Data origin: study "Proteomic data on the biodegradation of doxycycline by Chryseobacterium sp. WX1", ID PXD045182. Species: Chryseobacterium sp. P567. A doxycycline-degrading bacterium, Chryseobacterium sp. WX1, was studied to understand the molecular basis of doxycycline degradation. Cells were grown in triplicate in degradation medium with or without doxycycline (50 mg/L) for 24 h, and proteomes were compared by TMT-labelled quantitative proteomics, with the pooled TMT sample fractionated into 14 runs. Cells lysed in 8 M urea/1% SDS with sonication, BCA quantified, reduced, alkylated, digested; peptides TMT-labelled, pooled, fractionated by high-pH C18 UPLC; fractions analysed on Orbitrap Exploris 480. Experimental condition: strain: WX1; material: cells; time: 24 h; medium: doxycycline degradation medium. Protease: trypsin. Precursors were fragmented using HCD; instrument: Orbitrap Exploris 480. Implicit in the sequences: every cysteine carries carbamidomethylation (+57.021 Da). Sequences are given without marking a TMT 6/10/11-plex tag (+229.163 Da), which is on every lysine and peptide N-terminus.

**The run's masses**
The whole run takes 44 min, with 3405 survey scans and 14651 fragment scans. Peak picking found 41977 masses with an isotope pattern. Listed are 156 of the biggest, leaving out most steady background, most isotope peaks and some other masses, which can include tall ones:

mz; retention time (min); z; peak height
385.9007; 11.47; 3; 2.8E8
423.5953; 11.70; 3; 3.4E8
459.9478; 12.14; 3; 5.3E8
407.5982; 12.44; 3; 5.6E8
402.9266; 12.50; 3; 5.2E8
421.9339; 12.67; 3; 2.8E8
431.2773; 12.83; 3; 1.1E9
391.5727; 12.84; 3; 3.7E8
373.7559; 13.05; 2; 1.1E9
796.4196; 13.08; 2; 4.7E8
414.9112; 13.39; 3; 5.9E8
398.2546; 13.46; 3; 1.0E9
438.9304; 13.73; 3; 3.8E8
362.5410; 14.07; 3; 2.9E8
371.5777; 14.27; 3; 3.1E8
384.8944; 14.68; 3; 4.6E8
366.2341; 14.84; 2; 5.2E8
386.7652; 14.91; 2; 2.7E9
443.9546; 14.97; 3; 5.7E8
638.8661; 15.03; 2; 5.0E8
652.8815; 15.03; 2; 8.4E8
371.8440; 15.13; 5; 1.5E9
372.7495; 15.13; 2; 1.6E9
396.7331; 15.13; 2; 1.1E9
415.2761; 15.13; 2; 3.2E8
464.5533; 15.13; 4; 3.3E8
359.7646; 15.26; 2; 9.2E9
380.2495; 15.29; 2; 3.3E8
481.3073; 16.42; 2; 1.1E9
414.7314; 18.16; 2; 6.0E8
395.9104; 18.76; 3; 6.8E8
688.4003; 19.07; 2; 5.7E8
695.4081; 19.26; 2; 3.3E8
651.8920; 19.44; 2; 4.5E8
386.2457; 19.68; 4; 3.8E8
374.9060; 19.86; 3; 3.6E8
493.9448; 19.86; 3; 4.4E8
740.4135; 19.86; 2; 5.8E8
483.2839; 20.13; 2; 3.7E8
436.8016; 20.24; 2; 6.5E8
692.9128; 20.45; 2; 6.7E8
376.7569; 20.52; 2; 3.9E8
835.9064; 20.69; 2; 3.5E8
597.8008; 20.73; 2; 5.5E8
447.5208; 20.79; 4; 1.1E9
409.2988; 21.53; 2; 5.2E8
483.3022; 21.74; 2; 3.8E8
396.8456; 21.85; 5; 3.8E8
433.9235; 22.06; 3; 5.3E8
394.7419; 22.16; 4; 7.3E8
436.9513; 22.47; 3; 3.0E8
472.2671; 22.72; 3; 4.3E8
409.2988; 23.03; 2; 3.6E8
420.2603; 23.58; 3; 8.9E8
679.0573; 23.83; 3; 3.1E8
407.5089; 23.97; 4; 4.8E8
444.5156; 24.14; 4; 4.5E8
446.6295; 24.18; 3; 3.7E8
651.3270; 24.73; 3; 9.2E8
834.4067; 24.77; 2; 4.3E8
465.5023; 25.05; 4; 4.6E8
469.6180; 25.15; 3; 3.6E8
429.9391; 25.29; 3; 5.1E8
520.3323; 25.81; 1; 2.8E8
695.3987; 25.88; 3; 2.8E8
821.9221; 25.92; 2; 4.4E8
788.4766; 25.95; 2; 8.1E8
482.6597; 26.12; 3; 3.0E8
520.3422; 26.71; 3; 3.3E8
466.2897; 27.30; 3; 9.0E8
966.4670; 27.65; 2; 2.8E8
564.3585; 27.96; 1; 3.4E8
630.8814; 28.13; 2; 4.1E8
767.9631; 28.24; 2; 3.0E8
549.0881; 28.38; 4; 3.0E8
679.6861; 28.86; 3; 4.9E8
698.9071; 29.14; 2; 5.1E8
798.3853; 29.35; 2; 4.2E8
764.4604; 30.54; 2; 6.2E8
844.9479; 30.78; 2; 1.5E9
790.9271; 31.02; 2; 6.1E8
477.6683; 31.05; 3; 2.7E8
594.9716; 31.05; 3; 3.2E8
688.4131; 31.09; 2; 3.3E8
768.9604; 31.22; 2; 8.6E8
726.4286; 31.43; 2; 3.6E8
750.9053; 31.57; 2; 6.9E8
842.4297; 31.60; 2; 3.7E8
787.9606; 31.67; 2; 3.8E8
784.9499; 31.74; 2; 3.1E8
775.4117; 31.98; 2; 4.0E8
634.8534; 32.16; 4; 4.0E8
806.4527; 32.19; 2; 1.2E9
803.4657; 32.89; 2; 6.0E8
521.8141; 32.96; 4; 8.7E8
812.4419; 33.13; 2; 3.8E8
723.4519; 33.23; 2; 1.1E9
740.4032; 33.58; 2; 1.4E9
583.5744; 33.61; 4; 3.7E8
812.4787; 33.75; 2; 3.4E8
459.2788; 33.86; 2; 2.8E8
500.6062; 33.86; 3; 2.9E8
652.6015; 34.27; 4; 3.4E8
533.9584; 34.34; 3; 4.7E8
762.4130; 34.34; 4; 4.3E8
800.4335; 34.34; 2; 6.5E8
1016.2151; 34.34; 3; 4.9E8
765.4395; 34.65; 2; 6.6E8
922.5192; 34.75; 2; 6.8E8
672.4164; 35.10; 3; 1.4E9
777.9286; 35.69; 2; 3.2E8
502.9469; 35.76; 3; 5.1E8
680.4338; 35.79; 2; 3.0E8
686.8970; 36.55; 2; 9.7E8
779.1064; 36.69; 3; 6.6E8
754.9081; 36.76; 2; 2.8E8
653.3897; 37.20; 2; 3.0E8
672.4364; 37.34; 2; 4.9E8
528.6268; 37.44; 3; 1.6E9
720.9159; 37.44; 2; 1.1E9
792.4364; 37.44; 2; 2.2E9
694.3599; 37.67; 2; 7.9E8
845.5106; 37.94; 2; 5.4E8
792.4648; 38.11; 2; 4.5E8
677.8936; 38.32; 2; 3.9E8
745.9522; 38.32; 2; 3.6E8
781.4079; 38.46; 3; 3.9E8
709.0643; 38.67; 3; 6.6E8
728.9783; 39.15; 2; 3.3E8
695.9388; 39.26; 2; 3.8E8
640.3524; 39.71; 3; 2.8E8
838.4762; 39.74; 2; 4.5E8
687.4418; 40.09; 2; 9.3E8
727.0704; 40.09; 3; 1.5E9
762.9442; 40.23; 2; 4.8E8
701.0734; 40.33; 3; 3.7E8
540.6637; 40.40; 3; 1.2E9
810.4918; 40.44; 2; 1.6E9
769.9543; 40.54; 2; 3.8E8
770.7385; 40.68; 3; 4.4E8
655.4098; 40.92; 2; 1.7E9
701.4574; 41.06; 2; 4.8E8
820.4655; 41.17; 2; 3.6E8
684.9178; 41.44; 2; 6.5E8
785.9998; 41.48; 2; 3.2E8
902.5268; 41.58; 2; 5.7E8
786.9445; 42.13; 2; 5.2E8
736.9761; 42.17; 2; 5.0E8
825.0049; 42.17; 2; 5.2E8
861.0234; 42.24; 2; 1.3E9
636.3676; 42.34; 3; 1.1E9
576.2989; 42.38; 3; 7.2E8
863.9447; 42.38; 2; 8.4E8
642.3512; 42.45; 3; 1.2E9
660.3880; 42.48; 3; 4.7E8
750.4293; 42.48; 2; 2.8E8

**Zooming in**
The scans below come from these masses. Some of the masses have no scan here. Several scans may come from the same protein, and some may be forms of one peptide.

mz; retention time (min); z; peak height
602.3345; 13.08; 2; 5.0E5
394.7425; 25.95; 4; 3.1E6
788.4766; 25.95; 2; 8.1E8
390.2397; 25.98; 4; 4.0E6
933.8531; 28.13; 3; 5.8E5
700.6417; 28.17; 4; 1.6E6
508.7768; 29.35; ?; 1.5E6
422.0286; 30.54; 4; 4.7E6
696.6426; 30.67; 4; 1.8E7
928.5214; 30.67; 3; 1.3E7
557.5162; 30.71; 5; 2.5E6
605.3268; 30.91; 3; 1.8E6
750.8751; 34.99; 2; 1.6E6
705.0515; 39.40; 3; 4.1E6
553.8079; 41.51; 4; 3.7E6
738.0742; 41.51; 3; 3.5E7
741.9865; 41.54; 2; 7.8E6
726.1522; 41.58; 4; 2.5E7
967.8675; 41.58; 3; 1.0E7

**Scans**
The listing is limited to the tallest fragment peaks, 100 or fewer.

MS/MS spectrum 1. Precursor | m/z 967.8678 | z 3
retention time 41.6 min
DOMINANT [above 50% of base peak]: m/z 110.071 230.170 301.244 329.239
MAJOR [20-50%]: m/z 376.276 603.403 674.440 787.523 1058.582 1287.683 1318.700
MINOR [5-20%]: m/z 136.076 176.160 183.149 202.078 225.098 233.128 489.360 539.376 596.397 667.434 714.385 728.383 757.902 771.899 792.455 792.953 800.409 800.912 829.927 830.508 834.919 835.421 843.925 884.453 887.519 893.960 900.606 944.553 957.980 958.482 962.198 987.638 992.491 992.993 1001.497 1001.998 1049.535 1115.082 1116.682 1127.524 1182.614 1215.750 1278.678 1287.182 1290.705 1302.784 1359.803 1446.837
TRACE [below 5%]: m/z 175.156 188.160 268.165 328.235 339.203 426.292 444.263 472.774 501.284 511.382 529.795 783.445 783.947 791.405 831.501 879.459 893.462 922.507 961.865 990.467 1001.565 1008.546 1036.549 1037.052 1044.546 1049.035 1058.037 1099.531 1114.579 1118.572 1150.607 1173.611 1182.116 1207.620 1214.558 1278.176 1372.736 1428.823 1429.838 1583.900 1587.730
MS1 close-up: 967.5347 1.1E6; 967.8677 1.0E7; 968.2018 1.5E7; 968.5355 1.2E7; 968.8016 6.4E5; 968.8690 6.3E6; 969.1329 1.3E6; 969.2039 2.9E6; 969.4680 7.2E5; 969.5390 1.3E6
Candidate peptides: {"VPIGAYGGGGPYHSGSVESILANIK": "very high"}
Protein: 3-methyl-2-oxobutanoate dehydrogenase (2-methylpropanoyl-transferring) (EU348_08400, A0A411DLE1, Chryseobacterium indologenes)
What each peak is:
- 110.07: immonium H
- 136.08: immonium Y
- 225.10: int(HS)
- 230.17: whole tag
- 268.17: int(PIG)
- 301.24: a1
- 329.24: b1
- 339.20: int(PIGA)
- 376.28: y1
- 426.29: b2
- 489.36: y2
- 511.38: a3
- 539.38: b3
- 596.40: b4
- 603.40: y3
- 667.43: b5
- 674.44: y4
- 728.38: b13^2
- 771.90: b14^2
- 783.45: y13-18^2
- 783.95: y13-18^2 M+1
- 787.52: y5
- 791.41: b15-18^2
- 792.46: y13^2
- 792.95: y13^2 M+1
- 800.41: b15^2
- 800.91: b15^2 M+1
- 834.92: b16-18^2
- 835.42: b16-18^2 M+1
- 843.93: b16^2
- 884.45: b17-18^2
- 887.52: b7
- 893.46: b17^2
- 893.96: b17^2 M+1
- 900.61: y6
- 922.51: y15^2
- 957.98: b18^2
- 958.48: b18^2 M+1
- 961.87: prec-18^3
- 962.20: prec-17^3
- 987.64: y7
- 992.49: b19-18^2
- 992.99: b19-18^2 M+1
- 1001.50: b19^2
- 1001.57: b9
- 1002.00: b19^2 M+1
- 1036.55: y19^2
- 1037.05: y19^2 M+1
- 1049.04: b20-18^2
- 1049.54: b20-18^2 M+1
- 1058.04: b20^2
- 1058.58: b10
- 1114.58: b21^2
- 1115.08: b21^2 M+1
- 1116.68: y8
- 1173.61: y22-17^2
- 1182.12: y22^2
- 1182.61: y22^2 M+1
- 1215.75: y9
- 1278.18: y24-18^2
- 1278.68: y24-17^2
- 1287.18: y24^2
- 1290.71: a12
- 1302.78: y10
- 1318.70: b12
- 1359.80: y11
- 1428.82: y12-18
- 1429.84: y12-18 M+1
- 1446.84: y12
- 1583.90: y13

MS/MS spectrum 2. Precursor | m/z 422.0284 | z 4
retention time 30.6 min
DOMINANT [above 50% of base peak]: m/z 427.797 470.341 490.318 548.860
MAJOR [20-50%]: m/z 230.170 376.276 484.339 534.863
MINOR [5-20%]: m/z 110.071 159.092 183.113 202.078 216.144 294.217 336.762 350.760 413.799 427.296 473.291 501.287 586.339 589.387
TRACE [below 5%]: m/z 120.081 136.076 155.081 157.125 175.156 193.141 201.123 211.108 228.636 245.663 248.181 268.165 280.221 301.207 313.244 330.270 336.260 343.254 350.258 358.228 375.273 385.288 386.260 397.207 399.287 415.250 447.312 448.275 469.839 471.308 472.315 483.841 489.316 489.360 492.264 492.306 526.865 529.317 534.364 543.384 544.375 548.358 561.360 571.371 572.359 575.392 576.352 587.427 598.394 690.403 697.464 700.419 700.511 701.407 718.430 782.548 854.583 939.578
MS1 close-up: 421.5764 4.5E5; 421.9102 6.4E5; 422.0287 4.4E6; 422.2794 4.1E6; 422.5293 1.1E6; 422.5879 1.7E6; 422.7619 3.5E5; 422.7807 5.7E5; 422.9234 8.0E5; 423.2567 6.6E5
Candidate peptides: {"KIPGIEVNK": "very high"}
Protein: Carboxypeptidase regulatory-like domain-containing protein (EG352_14745, A0AAD0YV58, Chryseobacterium indologenes)
What each peak is:
- 155.08: int(PG)
- 230.17: whole tag
- 245.66: y2^2
- 268.17: int(IPG)
- 294.22: b1^2
- 350.76: b2^2
- 376.28: y1
- 397.21: int(PGIE)
- 399.29: b3^2
- 427.80: b4^2
- 473.29: y2-17
- 484.34: b5^2
- 490.32: y2
- 548.86: b6^2
- 572.36: y3-17
- 587.43: b1
- 589.39: y3
- 598.39: b7^2
- 700.42: y4-18
- 700.51: b2
- 701.41: y4-17
- 718.43: y4
- 854.58: b4

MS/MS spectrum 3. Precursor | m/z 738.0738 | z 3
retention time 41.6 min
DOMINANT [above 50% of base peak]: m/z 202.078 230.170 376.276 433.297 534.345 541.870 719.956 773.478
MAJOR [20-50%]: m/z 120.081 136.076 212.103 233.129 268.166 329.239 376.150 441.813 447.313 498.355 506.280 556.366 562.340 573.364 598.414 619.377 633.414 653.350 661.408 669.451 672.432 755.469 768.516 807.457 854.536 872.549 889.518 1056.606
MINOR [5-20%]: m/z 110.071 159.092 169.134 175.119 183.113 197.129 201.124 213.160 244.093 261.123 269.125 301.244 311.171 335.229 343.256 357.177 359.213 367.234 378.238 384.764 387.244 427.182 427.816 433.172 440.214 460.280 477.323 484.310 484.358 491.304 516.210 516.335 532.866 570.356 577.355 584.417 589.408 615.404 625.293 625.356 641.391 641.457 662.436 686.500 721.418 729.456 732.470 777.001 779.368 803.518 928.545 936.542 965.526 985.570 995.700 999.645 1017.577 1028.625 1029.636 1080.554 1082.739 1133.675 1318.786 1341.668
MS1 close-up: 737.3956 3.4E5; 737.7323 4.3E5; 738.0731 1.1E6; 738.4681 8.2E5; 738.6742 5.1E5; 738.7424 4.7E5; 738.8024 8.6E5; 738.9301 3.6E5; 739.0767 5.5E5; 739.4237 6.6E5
Candidate peptides: {"VMLVTVPYDGTSTWGK": "very high"}
Protein: Agmatinase (speB, A0A411DJH5, Chryseobacterium indologenes)
What each peak is:
- 136.08: immonium Y
- 159.09: immonium W
- 230.17: whole tag
- 301.24: a1
- 329.24: b1
- 376.15: int(PYD)
- 376.28: y1
- 433.17: int(PYDG)
- 433.30: y2
- 460.28: b2
- 573.36: b3
- 619.38: y3
- 672.43: b4
- 755.47: b5-18
- 773.48: b5
- 807.46: y5
- 854.54: b6-18
- 872.55: b6
- 965.53: y7
- 1080.55: y8
Another precursor seems to contribute: VLNIVCGAPNVEAGQTVPVAVVGTK (4+, m/z 738.43): y2 477.32, y3 534.35, b3 556.37, y4 633.41, b4 669.45, b5 768.52, y6 803.52, b6 928.55, b7 985.57, y8 999.65, b8 1056.61

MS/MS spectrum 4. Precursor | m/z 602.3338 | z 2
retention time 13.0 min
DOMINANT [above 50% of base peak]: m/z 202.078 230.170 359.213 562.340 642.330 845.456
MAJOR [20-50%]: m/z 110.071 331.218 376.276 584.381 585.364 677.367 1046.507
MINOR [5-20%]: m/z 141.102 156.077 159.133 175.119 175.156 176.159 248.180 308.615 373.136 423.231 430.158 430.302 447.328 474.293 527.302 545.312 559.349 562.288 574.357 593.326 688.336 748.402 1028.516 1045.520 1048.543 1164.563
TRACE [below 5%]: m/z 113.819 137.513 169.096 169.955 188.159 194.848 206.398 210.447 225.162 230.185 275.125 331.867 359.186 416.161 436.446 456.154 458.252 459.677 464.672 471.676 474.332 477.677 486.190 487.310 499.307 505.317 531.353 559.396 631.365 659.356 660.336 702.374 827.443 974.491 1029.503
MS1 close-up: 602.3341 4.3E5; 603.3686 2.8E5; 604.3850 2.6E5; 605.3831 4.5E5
Candidate peptides: {"EPADGEK": "high"}
Protein: 3-methyl-2-oxobutanoate dehydrogenase (2-methylpropanoyl-transferring) (EU348_08400, A0A411DLE1, Chryseobacterium indologenes) (or a close relative)
What each peak is:
- 141.10: int(PA-28)
- 169.10: int(PA)
- 230.17: whole tag
- 331.22: a1
- 359.21: b1
- 373.14: int(ADGE)
- 376.28: y1
- 423.23: y6^2
- 487.31: y2-18
- 499.31: a3
- 505.32: y2
- 527.30: b3
- 545.31: y3-17
- 562.34: y3
- 593.33: prec-18^2
- 642.33: b4
- 659.36: y4-18
- 660.34: y4-17
- 677.37: y4
- 748.40: y5
- 827.44: y6-18
- 845.46: y6

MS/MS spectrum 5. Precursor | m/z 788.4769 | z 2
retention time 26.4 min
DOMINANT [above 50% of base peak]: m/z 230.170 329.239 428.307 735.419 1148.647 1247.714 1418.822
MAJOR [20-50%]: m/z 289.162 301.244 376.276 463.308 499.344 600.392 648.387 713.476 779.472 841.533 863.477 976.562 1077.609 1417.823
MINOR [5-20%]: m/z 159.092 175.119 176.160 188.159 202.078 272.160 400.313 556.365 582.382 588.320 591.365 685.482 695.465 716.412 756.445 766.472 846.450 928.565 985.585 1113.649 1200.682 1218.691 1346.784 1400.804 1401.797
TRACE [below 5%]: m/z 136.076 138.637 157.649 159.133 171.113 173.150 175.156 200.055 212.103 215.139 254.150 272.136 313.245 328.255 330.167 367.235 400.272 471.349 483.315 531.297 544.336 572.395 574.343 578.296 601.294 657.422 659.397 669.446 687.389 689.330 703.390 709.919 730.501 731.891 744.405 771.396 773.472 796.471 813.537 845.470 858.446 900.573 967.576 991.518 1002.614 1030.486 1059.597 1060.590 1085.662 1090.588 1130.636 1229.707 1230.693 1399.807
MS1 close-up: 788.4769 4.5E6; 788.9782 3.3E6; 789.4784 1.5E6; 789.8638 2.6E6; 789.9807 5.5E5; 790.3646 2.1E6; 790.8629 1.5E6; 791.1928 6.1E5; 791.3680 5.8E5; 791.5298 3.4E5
Candidate peptides: {"VVATLQSGQSK": "very high"}
Protein: DUF4295 domain-containing protein (EU348_05880, A0A411DK50, Chryseobacterium indologenes)
What each peak is:
- 171.11: int(VA)
- 215.14: int(TL)
- 230.17: whole tag
- 254.15: int(VAT-18)
- 272.16: int(VAT)
- 301.24: a1
- 329.24: b1
- 376.28: y1
- 400.31: a2
- 428.31: b2
- 463.31: y2
- 471.35: a3
- 499.34: b3
- 572.40: a4
- 574.34: y3-17
- 582.38: b4-18
- 591.37: y3
- 600.39: b4
- 648.39: y4
- 685.48: a5
- 695.47: b5-18
- 713.48: b5
- 735.42: y5
- 779.47: prec-18^2
- 813.54: a6
- 841.53: b6
- 845.47: y6-18
- 846.45: y6-17
- 863.48: y6
- 900.57: a7
- 928.57: b7
- 967.58: b8-18
- 976.56: y7
- 985.59: b8
- 1059.60: y8-18
- 1060.59: y8-17
- 1077.61: y8
- 1113.65: b9
- 1130.64: y9-18
- 1148.65: y9
- 1200.68: b10
- 1229.71: y10-18
- 1230.69: y10-17
- 1247.71: y10

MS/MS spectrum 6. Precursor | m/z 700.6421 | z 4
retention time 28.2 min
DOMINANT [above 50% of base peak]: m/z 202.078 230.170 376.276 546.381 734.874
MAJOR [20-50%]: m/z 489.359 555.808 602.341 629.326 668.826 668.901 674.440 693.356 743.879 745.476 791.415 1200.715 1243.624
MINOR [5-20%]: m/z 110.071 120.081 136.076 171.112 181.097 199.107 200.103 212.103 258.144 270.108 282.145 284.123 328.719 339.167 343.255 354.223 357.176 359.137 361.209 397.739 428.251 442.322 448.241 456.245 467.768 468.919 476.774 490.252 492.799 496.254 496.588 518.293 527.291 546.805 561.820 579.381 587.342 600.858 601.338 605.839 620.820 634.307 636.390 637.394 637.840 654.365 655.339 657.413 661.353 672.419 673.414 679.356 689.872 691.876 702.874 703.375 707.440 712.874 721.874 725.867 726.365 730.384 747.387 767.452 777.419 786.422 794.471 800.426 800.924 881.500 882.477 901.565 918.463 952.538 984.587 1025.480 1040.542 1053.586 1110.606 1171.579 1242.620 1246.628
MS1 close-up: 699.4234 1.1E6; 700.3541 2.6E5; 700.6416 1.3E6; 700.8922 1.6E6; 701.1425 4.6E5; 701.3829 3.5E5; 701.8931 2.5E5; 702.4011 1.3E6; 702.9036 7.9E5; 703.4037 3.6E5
Candidate peptides: {"IVHQSSATGM[Oxidation]QTIPTTGVAQGIK": "very high"}
Protein: 3-methyl-2-oxobutanoate dehydrogenase (2-methylpropanoyl-transferring) (EU348_08400, A0A411DLE1, Chryseobacterium indologenes)
What each peak is:
- 110.07: immonium H
- 171.11: int(VA)
- 181.10: int(PT-18)
- 199.11: int(PT)
- 200.10: int(AQ)
- 230.17: whole tag
- 258.14: int(TGV)
- 343.26: b1
- 354.22: b4^2
- 357.18: int(PTTG)
- 376.28: y1
- 397.74: b5^2
- 442.32: b2
- 456.25: int(PTTGV)
- 467.77: b7-18^2
- 476.77: b7^2
- 489.36: y2
- 518.29: b8-18^2
- 546.38: y3
- 546.81: b9-18^2
- 555.81: b9^2
- 579.38: b3
- 600.86: y10^2
- 629.33: b10^2
- 674.44: y4
- 693.36: b11^2
- 707.44: b4
- 734.87: b12-18^2
- 743.88: b12^2
- 745.48: y5
- 791.42: b13-18^2
- 794.47: b5
- 800.43: b13^2
- 800.92: b13^2 M+1
- 881.50: b6
- 901.57: y7
- 952.54: b7
- 1053.59: b8
- 1110.61: b9
- 1200.72: y10

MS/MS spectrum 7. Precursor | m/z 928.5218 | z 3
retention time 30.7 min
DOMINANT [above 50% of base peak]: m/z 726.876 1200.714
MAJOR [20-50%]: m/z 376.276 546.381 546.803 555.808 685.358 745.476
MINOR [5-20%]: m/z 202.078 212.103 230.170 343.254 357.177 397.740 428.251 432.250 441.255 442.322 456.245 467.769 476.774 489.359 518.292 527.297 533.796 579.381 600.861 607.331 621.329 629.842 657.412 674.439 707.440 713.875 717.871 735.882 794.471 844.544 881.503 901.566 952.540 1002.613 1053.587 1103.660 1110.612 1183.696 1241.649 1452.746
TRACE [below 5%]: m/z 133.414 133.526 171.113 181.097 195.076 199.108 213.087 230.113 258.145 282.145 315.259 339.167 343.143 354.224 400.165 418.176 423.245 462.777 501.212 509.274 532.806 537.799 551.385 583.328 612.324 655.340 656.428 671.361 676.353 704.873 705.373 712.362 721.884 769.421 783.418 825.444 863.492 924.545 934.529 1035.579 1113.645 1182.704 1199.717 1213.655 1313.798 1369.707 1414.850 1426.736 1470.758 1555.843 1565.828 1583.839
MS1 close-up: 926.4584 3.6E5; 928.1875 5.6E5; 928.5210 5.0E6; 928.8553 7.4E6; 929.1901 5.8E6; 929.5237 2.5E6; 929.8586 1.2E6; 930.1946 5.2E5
Against scan 6, the neutral mass is about 16.00 Da lighter. The peaks in common include that scan's y1, y2, y3, y4, y5, y7, y10 and y10^2. Moved by the same mass, divided by the ion's charge: that scan's b10^2 to 621.33, b11^2 to 685.36, b12^2 to 735.88.
Candidate peptides: {"IVHQSSATGMQTIPTTGVAQGIK": "very high"}
Protein: 3-methyl-2-oxobutanoate dehydrogenase (2-methylpropanoyl-transferring) (EU348_08400, A0A411DLE1, Chryseobacterium indologenes)
What each peak is:
- 171.11: int(VA)
- 181.10: int(PT-18)
- 199.11: int(PT)
- 212.10: int(QT-18)
- 230.11: int(QT)
- 230.17: whole tag
- 258.15: int(TGV)
- 315.26: a1
- 343.25: b1
- 354.22: b4^2
- 357.18: int(PTTG)
- 376.28: y1
- 397.74: b5^2
- 418.18: int(TGMQ)
- 432.25: b6-18^2
- 441.26: b6^2
- 442.32: b2
- 456.25: int(PTTGV)
- 467.77: b7-18^2
- 476.77: b7^2
- 489.36: y2
- 518.29: b8-18^2
- 527.30: b8^2
- 546.38: y3
- 546.80: b9-18^2
- 551.39: a3
- 555.81: b9^2
- 579.38: b3
- 600.86: y10^2
- 612.32: b10-18^2
- 621.33: b10^2
- 656.43: y4-18
- 674.44: y4
- 676.35: b11-18^2
- 685.36: b11^2
- 707.44: b4
- 726.88: b12-18^2
- 735.88: b12^2
- 745.48: y5
- 783.42: b13-18^2
- 794.47: b5
- 844.54: y6
- 863.49: b6-18
- 881.50: b6
- 901.57: y7
- 924.55: a7
- 934.53: b7-18
- 952.54: b7
- 1002.61: y8
- 1035.58: b8-18
- 1053.59: b8
- 1103.66: y9
- 1110.61: b9
- 1182.70: y10-18
- 1183.70: y10-17
- 1200.71: y10
- 1213.66: a10
- 1241.65: b10
- 1313.80: y11
- 1369.71: b11
- 1414.85: y12
- 1452.75: b12-18
- 1470.76: b12
- 1555.84: a13
- 1565.83: b13-18
- 1583.84: b13

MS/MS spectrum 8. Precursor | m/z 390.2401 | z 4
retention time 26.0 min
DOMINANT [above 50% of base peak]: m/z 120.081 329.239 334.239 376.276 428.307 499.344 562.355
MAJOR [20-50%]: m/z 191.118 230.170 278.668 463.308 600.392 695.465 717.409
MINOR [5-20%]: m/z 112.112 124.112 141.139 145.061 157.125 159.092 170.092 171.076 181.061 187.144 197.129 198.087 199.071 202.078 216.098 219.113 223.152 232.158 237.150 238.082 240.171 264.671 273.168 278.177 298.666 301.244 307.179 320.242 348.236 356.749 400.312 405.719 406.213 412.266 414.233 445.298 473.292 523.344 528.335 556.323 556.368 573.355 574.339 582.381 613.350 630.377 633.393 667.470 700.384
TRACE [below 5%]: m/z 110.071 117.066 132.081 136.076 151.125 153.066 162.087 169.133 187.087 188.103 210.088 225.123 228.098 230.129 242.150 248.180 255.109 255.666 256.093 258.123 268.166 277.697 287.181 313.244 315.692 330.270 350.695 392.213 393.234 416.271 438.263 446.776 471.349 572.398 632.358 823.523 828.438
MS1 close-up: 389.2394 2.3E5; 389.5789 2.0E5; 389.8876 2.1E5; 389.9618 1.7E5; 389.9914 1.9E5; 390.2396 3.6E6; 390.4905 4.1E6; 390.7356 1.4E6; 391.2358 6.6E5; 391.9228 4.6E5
Candidate peptides: no reliable match

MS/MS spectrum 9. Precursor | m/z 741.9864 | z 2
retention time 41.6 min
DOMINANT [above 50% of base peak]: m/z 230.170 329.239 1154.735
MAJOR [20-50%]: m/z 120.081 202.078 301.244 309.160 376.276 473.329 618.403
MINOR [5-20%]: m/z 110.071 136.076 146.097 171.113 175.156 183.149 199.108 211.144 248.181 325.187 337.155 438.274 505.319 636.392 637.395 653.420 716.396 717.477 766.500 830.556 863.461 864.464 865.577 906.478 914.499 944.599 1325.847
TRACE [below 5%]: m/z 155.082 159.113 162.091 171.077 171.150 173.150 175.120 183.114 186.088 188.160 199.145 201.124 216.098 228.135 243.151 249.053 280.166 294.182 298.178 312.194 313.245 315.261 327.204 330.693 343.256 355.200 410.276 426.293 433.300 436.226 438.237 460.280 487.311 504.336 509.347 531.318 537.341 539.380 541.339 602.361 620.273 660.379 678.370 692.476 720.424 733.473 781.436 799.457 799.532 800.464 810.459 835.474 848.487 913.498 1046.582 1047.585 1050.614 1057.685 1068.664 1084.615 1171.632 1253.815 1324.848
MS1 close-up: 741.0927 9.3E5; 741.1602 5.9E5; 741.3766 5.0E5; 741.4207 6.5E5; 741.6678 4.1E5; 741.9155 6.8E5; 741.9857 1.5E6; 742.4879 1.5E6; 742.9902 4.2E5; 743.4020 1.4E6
Candidate peptides: {"VPINLVLEK": "very high"}
Protein: 3-methyl-2-oxobutanoate dehydrogenase (2-methylpropanoyl-transferring) (EU348_08400, A0A411DLE1, Chryseobacterium indologenes)
What each peak is:
- 230.17: whole tag
- 301.24: a1
- 325.19: int(PIN)
- 327.20: int(NLV)
- 329.24: b1
- 376.28: y1
- 426.29: b2
- 438.27: int(PINL)
- 487.31: y2-18
- 505.32: y2
- 537.34: int(PINLV)
- 539.38: b3
- 618.40: y3
- 636.39: b4-17
- 653.42: b4
- 717.48: y4
- 733.47: prec-17^2
- 766.50: b5
- 830.56: y5
- 865.58: b6
- 944.60: y6
- 1057.69: y7
- 1154.74: y8

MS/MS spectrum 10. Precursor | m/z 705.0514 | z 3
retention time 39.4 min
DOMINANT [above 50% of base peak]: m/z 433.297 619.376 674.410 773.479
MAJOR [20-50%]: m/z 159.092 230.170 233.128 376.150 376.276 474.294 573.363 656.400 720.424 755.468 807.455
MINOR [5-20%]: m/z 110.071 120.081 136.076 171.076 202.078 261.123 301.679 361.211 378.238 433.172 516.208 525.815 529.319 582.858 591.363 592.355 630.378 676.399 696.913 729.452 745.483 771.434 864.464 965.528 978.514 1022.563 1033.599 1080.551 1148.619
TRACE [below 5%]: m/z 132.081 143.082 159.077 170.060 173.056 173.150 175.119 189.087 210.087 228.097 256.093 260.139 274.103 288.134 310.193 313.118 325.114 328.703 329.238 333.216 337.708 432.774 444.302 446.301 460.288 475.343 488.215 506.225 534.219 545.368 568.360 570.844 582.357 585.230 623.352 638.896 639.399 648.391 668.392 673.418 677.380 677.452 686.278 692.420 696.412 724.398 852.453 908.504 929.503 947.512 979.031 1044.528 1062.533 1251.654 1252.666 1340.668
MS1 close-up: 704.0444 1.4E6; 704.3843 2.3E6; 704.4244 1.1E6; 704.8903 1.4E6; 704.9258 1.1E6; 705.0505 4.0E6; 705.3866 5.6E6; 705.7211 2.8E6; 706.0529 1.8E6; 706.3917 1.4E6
Against scan 3, the neutral mass is about 99.07 Da lighter. Recurring here: that scan's y1, y2, y3, y5, y7 and y8. Shifted by that mass: that scan's b2 to 361.21 (b1 here), b3 to 474.29 (b2 here), b4 to 573.36 (b3 here), b5 to 674.41 (b4 here), b6 to 773.48 (b5 here).
Candidate peptides: {"MLVTVPYDGTSTWGK": "very high"}
Protein: Agmatinase (speB, A0A411DJH5, Chryseobacterium indologenes)
What each peak is:
- 136.08: immonium Y
- 159.08: int(GT)
- 159.09: immonium W
- 171.08: int(TS-18)
- 173.06: int(DG)
- 189.09: int(TS)
- 230.17: whole tag
- 233.13: int(PY-28)
- 256.09: int(DGT-18)
- 260.14: int(TW-28)
- 261.12: int(PY)
- 274.10: int(DGT)
- 288.13: int(TW)
- 301.68: y3-17^2
- 310.19: y3^2
- 333.22: a1
- 361.21: b1
- 376.15: int(PYD)
- 376.28: y1
- 433.17: int(PYDG)
- 433.30: y2
- 446.30: a2
- 474.29: b2
- 534.22: int(PYDGT)
- 545.37: a3
- 573.36: b3
- 619.38: y3
- 656.40: b4-18
- 674.41: b4
- 720.42: y4
- 745.48: a5
- 755.47: b5-18
- 773.48: b5
- 807.46: y5
- 908.50: y6
- 947.51: y7-18
- 965.53: y7
- 1033.60: b7
- 1062.53: y8-18
- 1080.55: y8
- 1148.62: b8
- 1340.67: y10

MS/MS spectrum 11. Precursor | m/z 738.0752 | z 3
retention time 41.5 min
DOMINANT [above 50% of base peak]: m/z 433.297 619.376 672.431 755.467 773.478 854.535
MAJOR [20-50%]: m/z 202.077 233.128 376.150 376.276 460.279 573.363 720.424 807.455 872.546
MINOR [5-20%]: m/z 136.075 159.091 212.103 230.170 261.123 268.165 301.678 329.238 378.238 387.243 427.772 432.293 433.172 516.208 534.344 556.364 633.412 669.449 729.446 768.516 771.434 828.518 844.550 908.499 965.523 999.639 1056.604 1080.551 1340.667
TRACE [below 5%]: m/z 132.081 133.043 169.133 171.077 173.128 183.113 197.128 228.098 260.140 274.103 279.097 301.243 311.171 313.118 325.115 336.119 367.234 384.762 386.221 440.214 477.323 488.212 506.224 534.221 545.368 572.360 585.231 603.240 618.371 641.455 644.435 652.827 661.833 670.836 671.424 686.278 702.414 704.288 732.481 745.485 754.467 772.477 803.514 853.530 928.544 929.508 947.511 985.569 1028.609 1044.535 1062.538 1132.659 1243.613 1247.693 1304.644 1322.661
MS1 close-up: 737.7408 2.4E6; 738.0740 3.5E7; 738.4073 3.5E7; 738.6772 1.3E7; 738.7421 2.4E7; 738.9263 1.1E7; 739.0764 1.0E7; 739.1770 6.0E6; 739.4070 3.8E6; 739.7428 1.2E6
Same precursor as scan 3 and at about the same time. Shared peaks include scan 3's b5, b6, y1, y2, y3, y5, y7 and y8.
Candidate peptides: {"VMLVTVPYDGTSTWGK": "very high"}
Protein: Agmatinase (speB, A0A411DJH5, Chryseobacterium indologenes)
What each peak is:
- 136.08: immonium Y
- 159.09: immonium W
- 169.13: int(VP-28)
- 197.13: int(VP)
- 230.17: whole tag
- 233.13: int(PY-28)
- 261.12: int(PY)
- 274.10: int(DGT)
- 279.10: int(YD)
- 301.24: a1
- 301.68: y3-17^2
- 329.24: b1
- 336.12: int(YDG)
- 376.15: int(PYD)
- 376.28: y1
- 433.17: int(PYDG)
- 433.30: y2
- 460.28: b2
- 534.22: int(PYDGT)
- 545.37: a3
- 573.36: b3
- 619.38: y3
- 644.44: a4
- 661.83: y10-18^2
- 670.84: y10^2
- 672.43: b4
- 702.41: y4-18
- 720.42: y4
- 745.49: a5
- 755.47: b5-18
- 773.48: b5
- 807.46: y5
- 844.55: a6
- 854.54: b6-18
- 872.55: b6
- 908.50: y6
- 947.51: y7-18
- 965.52: y7
- 1062.54: y8-18
- 1080.55: y8
- 1132.66: b8
- 1243.61: y9
- 1247.69: b9
- 1322.66: y10-18
- 1340.67: y10
Another precursor seems to contribute: VLNIVCGAPNVEAGQTVPVAVVGTK (4+, m/z 738.43): y2 477.32, y3 534.34, b3 556.36, y4 633.41, b4 669.45, y5 732.48, b5 768.52, y6 803.51, b6 928.54, b7 985.57, y8 999.64, b8 1056.60

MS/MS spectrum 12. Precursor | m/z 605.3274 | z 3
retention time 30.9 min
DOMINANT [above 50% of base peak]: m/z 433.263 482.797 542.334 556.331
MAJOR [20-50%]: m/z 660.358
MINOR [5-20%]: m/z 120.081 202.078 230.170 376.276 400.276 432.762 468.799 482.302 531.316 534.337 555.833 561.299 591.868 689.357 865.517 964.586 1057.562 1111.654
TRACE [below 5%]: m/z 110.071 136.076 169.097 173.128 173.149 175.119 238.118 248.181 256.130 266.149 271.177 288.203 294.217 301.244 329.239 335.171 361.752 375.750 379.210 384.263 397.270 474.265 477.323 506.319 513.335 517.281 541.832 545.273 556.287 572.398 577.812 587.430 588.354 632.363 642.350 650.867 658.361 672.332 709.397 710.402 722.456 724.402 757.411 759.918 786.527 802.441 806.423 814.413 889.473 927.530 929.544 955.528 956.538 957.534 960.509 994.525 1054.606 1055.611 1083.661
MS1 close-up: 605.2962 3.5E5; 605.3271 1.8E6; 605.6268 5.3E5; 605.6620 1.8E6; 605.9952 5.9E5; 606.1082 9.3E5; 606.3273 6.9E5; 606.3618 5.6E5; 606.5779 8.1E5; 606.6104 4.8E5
Candidate peptides: {"VAMEPPASLQSGEIR": "very high"}
Protein: Glucose-6-phosphate 1-dehydrogenase (zwf, A0A411DHJ7, Chryseobacterium indologenes)
What each peak is:
- 175.12: y1
- 230.17: whole tag
- 271.18: y2-17
- 288.20: y2
- 301.24: a1
- 329.24: b1
- 400.28: b2
- 474.27: y4
- 531.32: b3
- 561.30: y5
- 577.81: y11^2
- 632.36: a4
- 642.35: b4-18
- 660.36: b4
- 672.33: y6-17
- 689.36: y6
- 757.41: b5
- 802.44: y7
- 889.47: y8
- 960.51: y9
- 994.53: b8-18
- 1057.56: y10

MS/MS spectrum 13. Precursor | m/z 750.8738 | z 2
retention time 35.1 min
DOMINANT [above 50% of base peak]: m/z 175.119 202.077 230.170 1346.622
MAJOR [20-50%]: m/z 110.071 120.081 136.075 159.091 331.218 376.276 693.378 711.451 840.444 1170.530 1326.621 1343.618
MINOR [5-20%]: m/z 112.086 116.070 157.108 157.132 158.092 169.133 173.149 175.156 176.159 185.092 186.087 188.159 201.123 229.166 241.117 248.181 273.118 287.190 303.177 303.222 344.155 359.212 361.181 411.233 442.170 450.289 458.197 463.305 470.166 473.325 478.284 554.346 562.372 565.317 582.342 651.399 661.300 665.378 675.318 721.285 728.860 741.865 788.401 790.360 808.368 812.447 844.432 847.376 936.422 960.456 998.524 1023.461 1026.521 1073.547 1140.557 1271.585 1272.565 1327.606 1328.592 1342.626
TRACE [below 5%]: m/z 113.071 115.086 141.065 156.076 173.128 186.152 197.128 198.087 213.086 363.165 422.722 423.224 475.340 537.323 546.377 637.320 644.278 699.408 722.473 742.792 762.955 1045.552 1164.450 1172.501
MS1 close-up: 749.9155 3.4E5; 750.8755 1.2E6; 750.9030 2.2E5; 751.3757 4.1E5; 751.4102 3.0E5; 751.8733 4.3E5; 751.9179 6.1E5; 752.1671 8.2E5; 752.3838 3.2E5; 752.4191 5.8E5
Candidate peptides: {"TFSQFWNADR": "very high"}
Protein: Carboxypeptidase regulatory-like domain-containing protein (EG352_14745, A0AAD0YV58, Chryseobacterium indologenes)
What each peak is:
- 112.09: immonium R-17
- 120.08: immonium F
- 157.11: y1-18
- 158.09: y1-17
- 159.09: immonium W
- 175.12: y1
- 230.17: whole tag
- 273.12: y2-17
- 303.22: a1
- 331.22: b1
- 344.16: y3-17
- 361.18: y3
- 363.17: int(FSQ)
- 450.29: a2
- 458.20: y4-17
- 478.28: b2
- 537.32: a3
- 565.32: b3
- 644.28: y5-17
- 661.30: y5
- 665.38: a4
- 693.38: b4
- 741.87: prec-18^2
- 790.36: y6-18
- 808.37: y6
- 812.45: a5
- 840.44: b5
- 936.42: y7
- 998.52: a6
- 1023.46: y8
- 1026.52: b6
- 1140.56: b7
- 1170.53: y9
- 1326.62: b9

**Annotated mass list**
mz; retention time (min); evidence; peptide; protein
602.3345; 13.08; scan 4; EPADGEK; 3-methyl-2-oxobutanoate dehydrogenase (2-methylpropanoyl-transferring) (A0A411DLE1) (or a close relative)
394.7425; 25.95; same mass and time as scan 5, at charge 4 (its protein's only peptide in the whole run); VVATLQSGQSK; DUF4295 domain-containing protein (A0A411DK50) (rests on one peptide)
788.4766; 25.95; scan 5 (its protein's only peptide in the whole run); VVATLQSGQSK; DUF4295 domain-containing protein (A0A411DK50) (rests on one peptide)
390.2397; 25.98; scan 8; no label; -
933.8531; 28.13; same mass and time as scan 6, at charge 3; IVHQSSATGM[Oxidation]QTIPTTGVAQGIK; 3-methyl-2-oxobutanoate dehydrogenase (2-methylpropanoyl-transferring) (A0A411DLE1)
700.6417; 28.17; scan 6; IVHQSSATGM[Oxidation]QTIPTTGVAQGIK; 3-methyl-2-oxobutanoate dehydrogenase (2-methylpropanoyl-transferring) (A0A411DLE1)
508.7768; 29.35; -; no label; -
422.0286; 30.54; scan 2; KIPGIEVNK; Carboxypeptidase regulatory-like domain-containing protein (A0AAD0YV58)
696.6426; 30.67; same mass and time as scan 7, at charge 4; IVHQSSATGMQTIPTTGVAQGIK; 3-methyl-2-oxobutanoate dehydrogenase (2-methylpropanoyl-transferring) (A0A411DLE1)
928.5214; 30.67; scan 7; IVHQSSATGMQTIPTTGVAQGIK; 3-methyl-2-oxobutanoate dehydrogenase (2-methylpropanoyl-transferring) (A0A411DLE1)
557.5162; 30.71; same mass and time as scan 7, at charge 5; IVHQSSATGMQTIPTTGVAQGIK; 3-methyl-2-oxobutanoate dehydrogenase (2-methylpropanoyl-transferring) (A0A411DLE1)
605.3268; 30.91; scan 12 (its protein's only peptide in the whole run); VAMEPPASLQSGEIR; zwf (rests on one peptide)
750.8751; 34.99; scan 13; TFSQFWNADR; Carboxypeptidase regulatory-like domain-containing protein (A0AAD0YV58)
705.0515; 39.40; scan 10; MLVTVPYDGTSTWGK; speB
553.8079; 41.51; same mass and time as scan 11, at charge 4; VMLVTVPYDGTSTWGK; speB
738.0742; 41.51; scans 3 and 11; VMLVTVPYDGTSTWGK; speB
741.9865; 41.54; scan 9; VPINLVLEK; 3-methyl-2-oxobutanoate dehydrogenase (2-methylpropanoyl-transferring) (A0A411DLE1)
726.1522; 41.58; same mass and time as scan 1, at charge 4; VPIGAYGGGGPYHSGSVESILANIK; 3-methyl-2-oxobutanoate dehydrogenase (2-methylpropanoyl-transferring) (A0A411DLE1)
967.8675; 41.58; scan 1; VPIGAYGGGGPYHSGSVESILANIK; 3-methyl-2-oxobutanoate dehydrogenase (2-methylpropanoyl-transferring) (A0A411DLE1)

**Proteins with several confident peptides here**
- Scans 1, 4, 6, 7 and 9: 4 peptides of 3-methyl-2-oxobutanoate dehydrogenase (2-methylpropanoyl-transferring) (EU348_08400, A0A411DLE1, Chryseobacterium indologenes). These scans cover residues 117-139, 347-353, 468-492 and 663-671 of its 690 residues. 1 of the peptides could also come from a close relative.
- Scans 2 and 13: 2 peptides of Carboxypeptidase regulatory-like domain-containing protein (EG352_14745, A0AAD0YV58, Chryseobacterium indologenes). These scans cover residues 145-153 and 397-406 of its 903 residues.
- Scans 3, 10 and 11: 2 peptides of Agmatinase (speB, A0A411DJH5, Chryseobacterium indologenes). These scans cover residues 19-34 of its 285 residues.